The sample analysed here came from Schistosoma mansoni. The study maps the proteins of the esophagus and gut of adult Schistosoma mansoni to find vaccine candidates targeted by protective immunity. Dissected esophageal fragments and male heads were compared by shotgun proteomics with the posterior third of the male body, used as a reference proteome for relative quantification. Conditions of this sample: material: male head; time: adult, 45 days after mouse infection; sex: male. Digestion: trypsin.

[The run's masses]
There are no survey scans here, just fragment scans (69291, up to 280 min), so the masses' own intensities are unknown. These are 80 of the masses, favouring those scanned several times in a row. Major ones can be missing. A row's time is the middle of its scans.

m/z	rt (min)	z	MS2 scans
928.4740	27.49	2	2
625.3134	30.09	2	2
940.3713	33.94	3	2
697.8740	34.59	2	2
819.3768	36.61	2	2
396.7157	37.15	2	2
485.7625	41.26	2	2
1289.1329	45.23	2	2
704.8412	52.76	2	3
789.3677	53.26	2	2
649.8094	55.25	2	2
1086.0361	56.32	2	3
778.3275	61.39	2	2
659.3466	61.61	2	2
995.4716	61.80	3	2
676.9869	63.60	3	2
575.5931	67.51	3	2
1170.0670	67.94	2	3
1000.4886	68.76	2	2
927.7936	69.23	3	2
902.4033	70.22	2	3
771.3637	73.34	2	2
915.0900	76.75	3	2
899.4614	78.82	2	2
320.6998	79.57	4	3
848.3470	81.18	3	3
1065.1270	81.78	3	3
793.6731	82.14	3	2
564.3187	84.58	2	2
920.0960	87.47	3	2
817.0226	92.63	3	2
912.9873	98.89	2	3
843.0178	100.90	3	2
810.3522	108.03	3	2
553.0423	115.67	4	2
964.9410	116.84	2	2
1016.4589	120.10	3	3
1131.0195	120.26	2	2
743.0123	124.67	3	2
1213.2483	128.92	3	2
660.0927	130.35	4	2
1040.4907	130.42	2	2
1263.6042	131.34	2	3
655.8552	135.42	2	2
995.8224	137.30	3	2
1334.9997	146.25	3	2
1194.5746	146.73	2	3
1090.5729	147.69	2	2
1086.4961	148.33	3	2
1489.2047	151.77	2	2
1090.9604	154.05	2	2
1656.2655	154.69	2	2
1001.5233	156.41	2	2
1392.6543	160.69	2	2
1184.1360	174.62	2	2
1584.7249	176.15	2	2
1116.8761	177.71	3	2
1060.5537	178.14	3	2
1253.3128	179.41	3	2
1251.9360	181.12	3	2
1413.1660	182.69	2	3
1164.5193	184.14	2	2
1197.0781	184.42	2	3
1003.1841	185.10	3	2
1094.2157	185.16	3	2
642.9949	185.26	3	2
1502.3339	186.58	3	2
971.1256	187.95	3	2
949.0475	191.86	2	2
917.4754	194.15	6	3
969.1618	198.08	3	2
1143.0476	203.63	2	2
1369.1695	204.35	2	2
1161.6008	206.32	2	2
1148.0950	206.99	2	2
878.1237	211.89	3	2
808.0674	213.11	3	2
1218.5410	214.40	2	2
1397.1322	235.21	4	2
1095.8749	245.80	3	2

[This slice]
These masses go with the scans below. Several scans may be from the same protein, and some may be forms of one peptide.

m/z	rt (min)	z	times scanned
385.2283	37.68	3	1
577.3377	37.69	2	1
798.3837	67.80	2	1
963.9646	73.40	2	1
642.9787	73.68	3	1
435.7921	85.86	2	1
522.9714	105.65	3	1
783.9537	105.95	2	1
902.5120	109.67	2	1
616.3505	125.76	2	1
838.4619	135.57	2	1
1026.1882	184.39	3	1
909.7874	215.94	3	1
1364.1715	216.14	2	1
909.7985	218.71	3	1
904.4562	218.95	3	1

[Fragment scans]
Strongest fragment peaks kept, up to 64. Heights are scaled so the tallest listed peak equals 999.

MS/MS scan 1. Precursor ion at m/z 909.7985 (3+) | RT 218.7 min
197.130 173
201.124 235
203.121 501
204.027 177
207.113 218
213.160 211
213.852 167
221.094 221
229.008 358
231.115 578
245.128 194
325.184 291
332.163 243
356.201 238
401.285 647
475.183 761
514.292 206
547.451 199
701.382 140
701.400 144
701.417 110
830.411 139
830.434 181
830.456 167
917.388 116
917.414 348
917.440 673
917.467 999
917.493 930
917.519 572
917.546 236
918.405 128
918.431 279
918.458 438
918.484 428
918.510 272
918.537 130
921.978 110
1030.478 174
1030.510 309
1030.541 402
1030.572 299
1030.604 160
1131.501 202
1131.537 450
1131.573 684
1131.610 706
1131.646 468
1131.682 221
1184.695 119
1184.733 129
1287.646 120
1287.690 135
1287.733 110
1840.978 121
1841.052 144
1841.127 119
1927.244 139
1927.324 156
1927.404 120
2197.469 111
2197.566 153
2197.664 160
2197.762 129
Proposed sequence: VM[+15.9949]TPFDDLVTAFSGVTLSEANDLLR - more likely than not, 80% / VMTP[+15.9949]FDDLVTAFSGVTLSEANDLLR - less likely, 5%
Fragment ions (best match): y3 (401.29), y6 (701.40), y7 (830.43), b8-18 (917.41), y8 (917.47), y9 (1030.54), y10 (1131.61), y12 (1287.69)

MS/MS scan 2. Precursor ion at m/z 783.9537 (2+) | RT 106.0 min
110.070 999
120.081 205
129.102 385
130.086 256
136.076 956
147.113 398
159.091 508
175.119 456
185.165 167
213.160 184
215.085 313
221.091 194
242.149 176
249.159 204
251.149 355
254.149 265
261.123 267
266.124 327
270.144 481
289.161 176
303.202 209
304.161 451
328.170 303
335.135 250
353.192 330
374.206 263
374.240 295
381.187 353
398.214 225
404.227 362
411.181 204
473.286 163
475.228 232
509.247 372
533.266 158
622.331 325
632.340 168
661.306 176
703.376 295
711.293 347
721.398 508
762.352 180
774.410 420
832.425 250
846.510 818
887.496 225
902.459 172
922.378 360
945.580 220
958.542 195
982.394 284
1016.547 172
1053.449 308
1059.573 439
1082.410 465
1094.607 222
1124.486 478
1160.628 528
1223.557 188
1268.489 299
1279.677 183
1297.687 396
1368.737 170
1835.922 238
Proposed sequence: GSVHQLVPYLVAGVK - almost certain, 99%
Fragment ions: H immonium (110.07), y1-18 (129.10), y1-17 (130.09), Y immonium (136.08), y1 (147.11), y3 (303.20), a4 (353.19), internal PYL (374.21), y4 (374.24), b4 (381.19), y9^2 (473.29), b5 (509.25), b6 (622.33), b7 (721.40), y8 (846.51), y9 (945.58), b10 (1094.61)

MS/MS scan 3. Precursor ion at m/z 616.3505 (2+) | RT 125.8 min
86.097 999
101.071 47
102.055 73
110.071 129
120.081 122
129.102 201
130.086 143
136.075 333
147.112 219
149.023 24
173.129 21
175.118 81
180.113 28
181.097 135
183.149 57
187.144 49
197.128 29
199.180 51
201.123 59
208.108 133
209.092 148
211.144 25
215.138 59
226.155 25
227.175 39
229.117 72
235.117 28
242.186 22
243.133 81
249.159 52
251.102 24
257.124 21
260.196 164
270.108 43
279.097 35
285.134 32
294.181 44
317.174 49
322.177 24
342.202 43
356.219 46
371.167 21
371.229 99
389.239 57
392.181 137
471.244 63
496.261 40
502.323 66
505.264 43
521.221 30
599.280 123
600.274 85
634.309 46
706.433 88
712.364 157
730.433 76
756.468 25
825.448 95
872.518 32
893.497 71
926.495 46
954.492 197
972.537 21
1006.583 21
Proposed sequence: QPIYDIIEIK - almost certain, 99%
Fragment ions: L/I immonium (86.10), a1 (101.07), E immonium (102.06), y1-18 (129.10), y1-17 (130.09), Y immonium (136.08), y1 (147.11), internal PI-28 (183.15), internal II-28 (199.18), internal DI-28 (201.12), b2-18 (208.11), b2-17 (209.09), internal PI (211.14), internal IE-28 (215.14), internal II (227.18), internal DI (229.12), y2-18 (242.19), internal IE (243.13), internal YD-28 (251.10), y2 (260.20), internal YD (279.10), b3-17 (322.18), internal DII (342.20), internal IIE (356.22), y3-18 (371.23), y3 (389.24), internal IYD (392.18), internal DIIE (471.24), y4 (502.32), internal IYDI (505.26), b5-18 (599.28), b6-18 (712.36), y6 (730.43), b7-18 (825.45), y7 (893.50), b8-18 (954.49), y8 (1006.58)

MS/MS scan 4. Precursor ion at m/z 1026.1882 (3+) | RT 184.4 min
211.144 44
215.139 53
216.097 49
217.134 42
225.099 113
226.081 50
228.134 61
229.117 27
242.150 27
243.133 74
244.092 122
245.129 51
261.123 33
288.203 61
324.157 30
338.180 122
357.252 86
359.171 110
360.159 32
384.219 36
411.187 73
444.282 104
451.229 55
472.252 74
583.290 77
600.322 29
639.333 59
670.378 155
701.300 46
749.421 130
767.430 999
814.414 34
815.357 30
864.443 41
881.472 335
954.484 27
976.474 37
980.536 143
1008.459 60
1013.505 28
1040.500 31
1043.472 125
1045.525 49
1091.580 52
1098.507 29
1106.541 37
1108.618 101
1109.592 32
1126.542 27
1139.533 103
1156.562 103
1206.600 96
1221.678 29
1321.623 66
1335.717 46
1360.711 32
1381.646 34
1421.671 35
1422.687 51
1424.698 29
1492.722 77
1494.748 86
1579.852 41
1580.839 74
Proposed sequence: NLIDAGVDGLRVGM[+15.9949]GSGSIC[+57.0215]ITQEVTAIGR with an M+1 precursor - less likely, 25% / none of these - more likely than not, 75%
Fragment ions: b2 (228.13), y19^2 (976.47), y20-18^2 (1045.53), b26-18^2 (1321.62), y12 (1360.71), b28^2 (1422.69), y28^2 (1424.70)

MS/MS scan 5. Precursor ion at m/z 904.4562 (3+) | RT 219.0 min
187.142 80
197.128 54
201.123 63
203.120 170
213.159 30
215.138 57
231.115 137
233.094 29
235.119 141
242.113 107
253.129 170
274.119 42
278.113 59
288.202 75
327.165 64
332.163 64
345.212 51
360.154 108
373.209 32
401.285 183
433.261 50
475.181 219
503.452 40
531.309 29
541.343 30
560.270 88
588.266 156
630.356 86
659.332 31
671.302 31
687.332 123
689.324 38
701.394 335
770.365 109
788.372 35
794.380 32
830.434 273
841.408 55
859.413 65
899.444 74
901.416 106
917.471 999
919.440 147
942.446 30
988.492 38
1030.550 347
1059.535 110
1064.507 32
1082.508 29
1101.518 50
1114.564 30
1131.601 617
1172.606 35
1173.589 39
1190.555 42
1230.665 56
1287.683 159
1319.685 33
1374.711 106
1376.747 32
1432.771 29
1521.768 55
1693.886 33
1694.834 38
Proposed sequence: VMTPFDDLVTAFSGVTLSEANDLLR - almost certain, 99%
Fragment ions: internal TL-28 (187.14), internal TL-18 (197.13), internal VT (201.12), a2 (203.12), internal LV (213.16), internal TL (215.14), b2 (231.12), internal MT (233.09), y2 (288.20), b3 (332.16), internal PFD (360.15), y3 (401.29), internal PFDD (475.18), internal PFDDL (588.27), y5 (630.36), internal PFDDLV (687.33), y6 (701.39), y7 (830.43), y8-18 (899.44), b8-18 (901.42), y8 (917.47), y9 (1030.55), y20-18^2 (1059.54), b10-18 (1101.52), y10-17 (1114.56), y10 (1131.60), y11 (1230.67), y12 (1287.68), y13 (1374.71), y14 (1521.77), y16 (1693.89)

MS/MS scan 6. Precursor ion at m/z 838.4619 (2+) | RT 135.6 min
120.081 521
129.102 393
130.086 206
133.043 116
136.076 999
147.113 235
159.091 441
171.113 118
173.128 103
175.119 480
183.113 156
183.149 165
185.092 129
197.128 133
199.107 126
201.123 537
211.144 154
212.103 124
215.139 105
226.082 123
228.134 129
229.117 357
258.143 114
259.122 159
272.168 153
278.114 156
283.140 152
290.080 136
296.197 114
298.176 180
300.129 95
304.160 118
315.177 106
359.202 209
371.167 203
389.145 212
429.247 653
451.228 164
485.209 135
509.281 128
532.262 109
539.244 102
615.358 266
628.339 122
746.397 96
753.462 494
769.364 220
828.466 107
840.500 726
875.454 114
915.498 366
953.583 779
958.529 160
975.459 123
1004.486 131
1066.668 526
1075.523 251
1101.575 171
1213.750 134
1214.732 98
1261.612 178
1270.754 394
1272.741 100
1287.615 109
Proposed sequence: YNQGFILSPVVVSPR - almost certain, 99%
Fragment ions: F immonium (120.08), Y immonium (136.08), y1 (175.12), y2 (272.17), b2 (278.11), internal PVV (296.20), internal LSP (298.18), internal NQG (300.13), y3 (359.20), b3-17 (389.15), y7 (753.46), y8 (840.50), y9 (953.58), y10 (1066.67), b10-18 (1101.58), y11 (1213.75), y12 (1270.75)

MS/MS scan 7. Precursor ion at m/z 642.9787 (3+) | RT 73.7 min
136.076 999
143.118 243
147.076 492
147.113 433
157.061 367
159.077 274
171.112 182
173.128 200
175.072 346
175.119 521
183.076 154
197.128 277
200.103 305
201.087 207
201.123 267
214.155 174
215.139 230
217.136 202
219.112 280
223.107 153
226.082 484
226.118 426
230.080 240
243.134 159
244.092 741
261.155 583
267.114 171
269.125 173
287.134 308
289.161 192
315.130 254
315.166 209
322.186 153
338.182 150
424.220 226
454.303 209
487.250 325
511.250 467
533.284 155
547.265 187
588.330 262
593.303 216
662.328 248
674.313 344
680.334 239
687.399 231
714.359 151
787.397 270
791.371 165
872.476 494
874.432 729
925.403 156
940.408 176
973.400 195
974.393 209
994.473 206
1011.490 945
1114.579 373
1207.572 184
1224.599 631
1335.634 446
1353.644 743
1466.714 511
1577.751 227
Proposed sequence: SSSAQLEGGVHSLYSYNK - almost certain, 99%
Fragment ions: Y immonium (136.08), a2 (147.08), y1 (147.11), b2-18 (157.06), internal SA (159.08), internal SL-28 (173.13), b2 (175.07), internal AQ (200.10), internal SL (201.12), internal LE-28 (215.14), internal LE (243.13), b3-18 (244.09), y2 (261.16), internal SAQ-18 (269.13), internal SAQ (287.13), b4-18 (315.13), internal HSL (338.18), y3 (424.22), y4 (511.25), y9-17^2 (547.27), y5 (674.31), y6 (787.40), y7 (874.43), y8 (1011.49), y11-17 (1207.57), y11 (1224.60), y12-18 (1335.63), y12 (1353.64), y13 (1466.71), y14-17 (1577.75)

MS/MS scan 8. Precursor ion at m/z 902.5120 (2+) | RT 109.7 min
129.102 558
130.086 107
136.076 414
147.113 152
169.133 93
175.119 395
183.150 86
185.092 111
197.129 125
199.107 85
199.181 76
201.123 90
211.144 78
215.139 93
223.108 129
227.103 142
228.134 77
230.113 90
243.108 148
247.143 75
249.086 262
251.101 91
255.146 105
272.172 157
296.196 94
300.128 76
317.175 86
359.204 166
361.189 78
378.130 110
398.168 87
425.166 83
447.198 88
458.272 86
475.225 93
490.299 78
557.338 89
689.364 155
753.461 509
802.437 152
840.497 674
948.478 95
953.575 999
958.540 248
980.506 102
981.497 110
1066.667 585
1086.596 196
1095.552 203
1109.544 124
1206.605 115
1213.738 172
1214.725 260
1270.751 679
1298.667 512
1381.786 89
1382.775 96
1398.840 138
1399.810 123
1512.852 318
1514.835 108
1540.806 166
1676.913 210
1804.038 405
Compared with scan 6, this peptide measures about 128.10 Da heavier. Shared peaks include that scan's y2, y3, y7, y8, y9, y10, y11 and y12.
Proposed sequence: KYNQGFILSPVVVSPR - almost certain, 99%
Fragment ions: Y immonium (136.08), internal PV-28 (169.13), y1 (175.12), internal SP (185.09), internal PV (197.13), internal LS (201.12), internal NQ (243.11), y2-17 (255.15), y2 (272.17), internal PVV (296.20), internal NQG (300.13), y3 (359.20), internal NQGF (447.20), y4 (458.27), y5 (557.34), y7 (753.46), y8 (840.50), y9 (953.58), y10 (1066.67), y11 (1213.74), y12 (1270.75), y13-17 (1381.79), y14 (1512.85), b14-18 (1514.84)

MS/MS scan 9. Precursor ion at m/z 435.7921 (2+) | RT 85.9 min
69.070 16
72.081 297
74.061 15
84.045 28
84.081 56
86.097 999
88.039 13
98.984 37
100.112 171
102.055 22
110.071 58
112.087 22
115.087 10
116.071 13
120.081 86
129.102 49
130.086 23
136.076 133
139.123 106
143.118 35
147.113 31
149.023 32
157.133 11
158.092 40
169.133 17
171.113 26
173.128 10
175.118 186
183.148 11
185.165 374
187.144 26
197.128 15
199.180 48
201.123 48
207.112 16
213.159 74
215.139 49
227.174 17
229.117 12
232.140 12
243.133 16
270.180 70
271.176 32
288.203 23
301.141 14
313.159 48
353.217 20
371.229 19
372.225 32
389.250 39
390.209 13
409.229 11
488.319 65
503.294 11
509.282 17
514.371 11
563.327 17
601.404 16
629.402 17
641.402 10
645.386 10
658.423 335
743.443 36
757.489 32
Proposed sequence: LVGLVTLR - almost certain, 99%
Fragment ions: V immonium (72.08), T immonium (74.06), L/I immonium (86.10), R-17 immonium (112.09), internal GL-28 (143.12), y1-17 (158.09), internal GL (171.11), internal VT-28 (173.13), y1 (175.12), a2 (185.17), internal TL-28 (187.14), internal TL-18 (197.13), internal VT (201.12), b2 (213.16), internal TL (215.14), b3 (270.18), y2-17 (271.18), y2 (288.20), internal GLVT (371.23), y3-17 (372.23), y3 (389.25), y4 (488.32), y5 (601.40), y6-17 (641.40), y6 (658.42), y7 (757.49)

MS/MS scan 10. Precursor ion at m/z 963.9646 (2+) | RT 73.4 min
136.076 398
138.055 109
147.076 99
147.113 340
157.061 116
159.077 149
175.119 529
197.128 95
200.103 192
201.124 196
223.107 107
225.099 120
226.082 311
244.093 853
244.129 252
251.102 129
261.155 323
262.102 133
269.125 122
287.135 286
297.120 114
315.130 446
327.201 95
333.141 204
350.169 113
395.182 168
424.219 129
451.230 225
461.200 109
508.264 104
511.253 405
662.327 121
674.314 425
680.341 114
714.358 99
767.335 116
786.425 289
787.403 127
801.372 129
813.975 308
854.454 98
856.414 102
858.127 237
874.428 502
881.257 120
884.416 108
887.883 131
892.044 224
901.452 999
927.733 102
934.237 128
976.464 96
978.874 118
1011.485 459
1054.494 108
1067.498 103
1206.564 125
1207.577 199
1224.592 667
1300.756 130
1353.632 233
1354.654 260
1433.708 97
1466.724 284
The same neutral mass as scan 7, at another charge and at about the same time. Recurring here: that scan's y4, y5, y6, y7, y8, y11, y12 and y13.
Proposed sequence: SSSAQLEGGVHSLYSYNK - almost certain, 99%
Fragment ions: Y immonium (136.08), a2 (147.08), y1 (147.11), b2-18 (157.06), internal SA (159.08), internal AQ (200.10), internal SL (201.12), internal YS-28 (223.11), internal HS (225.10), b3-18 (244.09), y2-17 (244.13), internal YS (251.10), y2 (261.16), b3 (262.10), internal SAQ-18 (269.13), internal SAQ (287.14), b4-18 (315.13), b4 (333.14), y3 (424.22), b5 (461.20), y4 (511.25), y5 (674.31), y6 (787.40), y7-18 (856.41), y7 (874.43), y8 (1011.49), y11-17 (1207.58), y11 (1224.59), y12 (1353.63), y13 (1466.72)

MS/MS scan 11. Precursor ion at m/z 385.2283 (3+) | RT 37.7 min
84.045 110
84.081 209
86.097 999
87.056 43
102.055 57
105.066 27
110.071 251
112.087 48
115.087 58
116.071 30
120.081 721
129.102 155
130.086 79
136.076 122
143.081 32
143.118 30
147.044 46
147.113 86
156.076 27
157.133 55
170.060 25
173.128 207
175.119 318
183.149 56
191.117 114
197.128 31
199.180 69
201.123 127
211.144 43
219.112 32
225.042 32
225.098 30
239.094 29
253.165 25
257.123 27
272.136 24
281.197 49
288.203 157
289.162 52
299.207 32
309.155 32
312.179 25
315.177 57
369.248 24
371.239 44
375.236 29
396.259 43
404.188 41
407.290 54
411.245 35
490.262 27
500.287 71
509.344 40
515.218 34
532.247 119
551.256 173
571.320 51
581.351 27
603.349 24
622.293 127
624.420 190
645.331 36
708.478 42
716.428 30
Proposed sequence: GKLPIINENR - almost certain, 99%
Fragment ions: E-18 immonium (84.05), K-17 immonium (84.08), L/I immonium (86.10), N immonium (87.06), E immonium (102.06), R-17 immonium (112.09), y1 (175.12), y2-17 (272.14), b3-18 (281.20), y2 (289.16), b3 (299.21), b4 (396.26), b5 (509.34), y4-17 (515.22), y4 (532.25), y5 (645.33)

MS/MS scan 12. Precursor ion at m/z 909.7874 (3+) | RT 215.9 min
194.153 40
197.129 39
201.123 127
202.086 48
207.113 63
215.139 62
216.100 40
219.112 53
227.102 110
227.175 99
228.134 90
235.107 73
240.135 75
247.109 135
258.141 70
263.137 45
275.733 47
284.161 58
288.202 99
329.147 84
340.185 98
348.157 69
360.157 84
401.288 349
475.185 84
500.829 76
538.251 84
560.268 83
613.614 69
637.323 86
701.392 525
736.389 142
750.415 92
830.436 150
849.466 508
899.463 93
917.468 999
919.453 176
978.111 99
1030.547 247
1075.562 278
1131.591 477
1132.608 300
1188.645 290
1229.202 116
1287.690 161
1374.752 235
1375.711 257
Compared with scan 5, the neutral mass is about 15.99 Da heavier. Recurring here: scan 5's y2, y3, y6, y7, y8, y9, y10 and y12. Moved by the same mass: that scan's b2 to 247.11, b3 to 348.16.
Proposed sequence: VM[+15.9949]TPFDDLVTAFSGVTLSEANDLLR - highly likely, 90%
Fragment ions: internal TL-18 (197.13), internal VT (201.12), internal FS-28 (207.11), internal TL (215.14), a2 (219.11), internal LL (227.18), internal FS (235.11), b2 (247.11), b3-64 (284.16), y2 (288.20), b3 (348.16), internal PFD (360.16), y3 (401.29), y6 (701.39), y7 (830.44), y8-18 (899.46), y8 (917.47), y9 (1030.55), y10 (1131.59), y12 (1287.69)

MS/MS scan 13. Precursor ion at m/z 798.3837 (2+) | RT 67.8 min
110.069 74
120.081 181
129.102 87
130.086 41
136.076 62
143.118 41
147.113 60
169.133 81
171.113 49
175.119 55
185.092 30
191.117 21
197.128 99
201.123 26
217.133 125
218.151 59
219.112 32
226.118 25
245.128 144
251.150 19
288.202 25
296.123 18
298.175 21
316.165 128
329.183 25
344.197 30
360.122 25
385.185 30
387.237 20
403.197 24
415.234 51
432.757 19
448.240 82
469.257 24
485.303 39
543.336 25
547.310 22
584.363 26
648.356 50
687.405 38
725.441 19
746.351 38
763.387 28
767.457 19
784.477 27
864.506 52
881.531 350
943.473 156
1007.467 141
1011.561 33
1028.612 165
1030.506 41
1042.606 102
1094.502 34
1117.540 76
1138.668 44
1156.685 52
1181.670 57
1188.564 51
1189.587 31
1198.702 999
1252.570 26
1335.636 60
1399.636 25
Proposed sequence: VPFASSPM[+15.9949]DTVTEAK - almost certain, 99%
Fragment ions: F immonium (120.08), y1-18 (129.10), y1-17 (130.09), y1 (147.11), a2 (169.13), b2 (197.13), y2-17 (201.12), y2 (218.15), internal PFA (316.17), y3-18 (329.18), b3 (344.20), internal PM[+15.9949]D (360.12), a4 (387.24), internal PFAS (403.20), b4 (415.23), y4 (448.24), y5 (547.31), y6 (648.36), y7-17 (746.35), y7 (763.39), y9-64 (943.47), y9 (1007.47), y10-64 (1030.51), y10 (1094.50), y11-64 (1117.54), y12 (1252.57), y13-64 (1335.64), y13 (1399.64)

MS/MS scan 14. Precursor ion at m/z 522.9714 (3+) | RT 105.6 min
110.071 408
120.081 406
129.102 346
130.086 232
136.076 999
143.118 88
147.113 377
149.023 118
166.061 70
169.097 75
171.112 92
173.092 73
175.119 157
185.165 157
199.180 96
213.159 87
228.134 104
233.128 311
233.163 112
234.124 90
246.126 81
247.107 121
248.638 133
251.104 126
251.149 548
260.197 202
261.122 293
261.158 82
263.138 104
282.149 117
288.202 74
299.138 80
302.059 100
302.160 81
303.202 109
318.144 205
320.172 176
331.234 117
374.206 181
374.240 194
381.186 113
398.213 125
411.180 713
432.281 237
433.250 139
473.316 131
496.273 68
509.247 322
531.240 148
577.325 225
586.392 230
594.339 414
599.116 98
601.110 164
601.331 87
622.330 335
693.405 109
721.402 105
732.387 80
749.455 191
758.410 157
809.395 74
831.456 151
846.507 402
Same neutral mass as scan 2, in a different charge state and at about the same time. Recurring here: that scan's b4, b5, b6, b7, y1, y3, y4 and y8.
Proposed sequence: GSVHQLVPYLVAGVK - almost certain, 99%
Fragment ions: H immonium (110.07), y1-18 (129.10), y1-17 (130.09), Y immonium (136.08), y1 (147.11), internal VAG (228.13), y3 (303.20), internal PYL (374.21), y4 (374.24), b4 (381.19), b5 (509.25), y6 (586.39), a6 (594.34), internal PYLVAG (601.33), b6 (622.33), a7 (693.41), b7 (721.40), y7 (749.46), y8 (846.51)
Probably mixed in: LHC[+57.0215]LLGDYYTAIK, 3+, precursor 522.94. Ions: b2 (251.15), y2 (260.20), y3 (331.23), b3 (411.18), y4 (432.28), y6 (758.41), b7 (809.40)

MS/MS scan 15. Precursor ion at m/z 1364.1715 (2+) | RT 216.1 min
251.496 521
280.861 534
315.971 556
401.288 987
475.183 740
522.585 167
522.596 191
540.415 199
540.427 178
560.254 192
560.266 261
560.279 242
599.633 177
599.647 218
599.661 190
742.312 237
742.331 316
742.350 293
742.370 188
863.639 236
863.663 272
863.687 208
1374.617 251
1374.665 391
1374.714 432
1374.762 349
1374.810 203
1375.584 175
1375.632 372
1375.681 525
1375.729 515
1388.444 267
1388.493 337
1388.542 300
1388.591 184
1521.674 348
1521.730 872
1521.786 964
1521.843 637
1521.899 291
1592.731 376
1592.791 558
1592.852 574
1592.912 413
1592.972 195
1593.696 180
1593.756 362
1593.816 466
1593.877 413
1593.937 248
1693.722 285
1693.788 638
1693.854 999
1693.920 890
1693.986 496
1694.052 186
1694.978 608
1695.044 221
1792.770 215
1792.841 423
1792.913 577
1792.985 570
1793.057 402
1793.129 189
Compared with scan 5, this peptide measures about 15.98 Da heavier. Shared peaks include that scan's y3, y13, y14 and y16.
Proposed sequence: VM[+15.9949]TPFDDLVTAFSGVTLSEANDLLR - highly likely, 90%
Fragment ions: y3 (401.29), y13 (1374.71), y14 (1521.79), y15 (1592.85), y16 (1693.85), y17 (1792.91)

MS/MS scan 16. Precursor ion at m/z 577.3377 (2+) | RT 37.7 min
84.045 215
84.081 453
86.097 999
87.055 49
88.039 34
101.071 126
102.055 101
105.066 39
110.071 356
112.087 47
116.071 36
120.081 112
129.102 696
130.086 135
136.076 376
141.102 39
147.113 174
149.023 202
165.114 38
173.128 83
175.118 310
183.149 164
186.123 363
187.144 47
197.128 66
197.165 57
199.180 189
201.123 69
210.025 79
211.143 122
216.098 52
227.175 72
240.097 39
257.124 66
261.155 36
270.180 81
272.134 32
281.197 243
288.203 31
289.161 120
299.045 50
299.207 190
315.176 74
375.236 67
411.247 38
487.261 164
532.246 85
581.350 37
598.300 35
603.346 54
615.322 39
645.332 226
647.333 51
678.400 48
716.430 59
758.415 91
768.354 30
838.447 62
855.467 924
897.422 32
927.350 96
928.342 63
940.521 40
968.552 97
The same neutral mass as scan 11, in a different charge state and at about the same time. Shared peaks include that scan's b3, y1, y2, y4 and y5.
Proposed sequence: GKLPIINENR - almost certain, 99%
Fragment ions: E-18 immonium (84.05), K-17 immonium (84.08), L/I immonium (86.10), N immonium (87.06), E immonium (102.06), R-17 immonium (112.09), y1 (175.12), internal LP-28 (183.15), b2 (186.12), internal II-28 (199.18), internal LP (211.14), internal II (227.18), y2-17 (272.13), b3-18 (281.20), y2 (289.16), b3 (299.21), y4 (532.25), y5 (645.33), y6 (758.42), y7-17 (838.45), y7 (855.47), y8 (968.55)

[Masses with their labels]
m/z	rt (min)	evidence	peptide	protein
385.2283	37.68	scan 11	GKLPIINENR	Inosine-5'-monophosphate dehydrogenase (G4V9I5)
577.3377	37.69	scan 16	GKLPIINENR	Inosine-5'-monophosphate dehydrogenase (G4V9I5)
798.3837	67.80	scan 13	VPFASSPM[+15.9949]DTVTEAK	Inosine-5'-monophosphate dehydrogenase (G4V9I5)
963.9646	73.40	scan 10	SSSAQLEGGVHSLYSYNK	Inosine-5'-monophosphate dehydrogenase (G4V9I5)
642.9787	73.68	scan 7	SSSAQLEGGVHSLYSYNK	Inosine-5'-monophosphate dehydrogenase (G4V9I5)
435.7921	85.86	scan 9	LVGLVTLR	Inosine-5'-monophosphate dehydrogenase (G4V9I5)
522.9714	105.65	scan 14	GSVHQLVPYLVAGVK	Inosine-5'-monophosphate dehydrogenase (G4V9I5)
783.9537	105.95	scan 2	GSVHQLVPYLVAGVK	Inosine-5'-monophosphate dehydrogenase (G4V9I5)
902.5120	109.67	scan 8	KYNQGFILSPVVVSPR	Inosine-5'-monophosphate dehydrogenase (G4V9I5)
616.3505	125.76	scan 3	QPIYDIIEIK	Inosine-5'-monophosphate dehydrogenase (G4V9I5)
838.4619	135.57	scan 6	YNQGFILSPVVVSPR	Inosine-5'-monophosphate dehydrogenase (G4V9I5)
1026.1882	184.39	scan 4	NLIDAGVDGLRVGM[+15.9949]GSGSIC[+57.0215]ITQEVTAIGR with an M+1 precursor (only a guess)	Inosine-5'-monophosphate dehydrogenase (G4V9I5), if the peptide is right
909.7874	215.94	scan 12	VM[+15.9949]TPFDDLVTAFSGVTLSEANDLLR	Inosine-5'-monophosphate dehydrogenase (G4V9I5)
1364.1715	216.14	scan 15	VM[+15.9949]TPFDDLVTAFSGVTLSEANDLLR	Inosine-5'-monophosphate dehydrogenase (G4V9I5)
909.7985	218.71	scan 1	VM[+15.9949]TPFDDLVTAFSGVTLSEANDLLR (site uncertain)	Inosine-5'-monophosphate dehydrogenase (G4V9I5)
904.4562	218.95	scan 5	VMTPFDDLVTAFSGVTLSEANDLLR	Inosine-5'-monophosphate dehydrogenase (G4V9I5)

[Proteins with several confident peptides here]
- Scans 1, 2, 3, 5, 6, 7, 8, 9, 10, 11, 12, 13, 14, 15 and 16: 9 peptides of Inosine-5'-monophosphate dehydrogenase (G4V9I5). These scans cover residues 58-72, 104-129, 149-156, 173-197, 202-211, 446-460 and 489-506 of its 509 residues. Scan 4 may belong here too.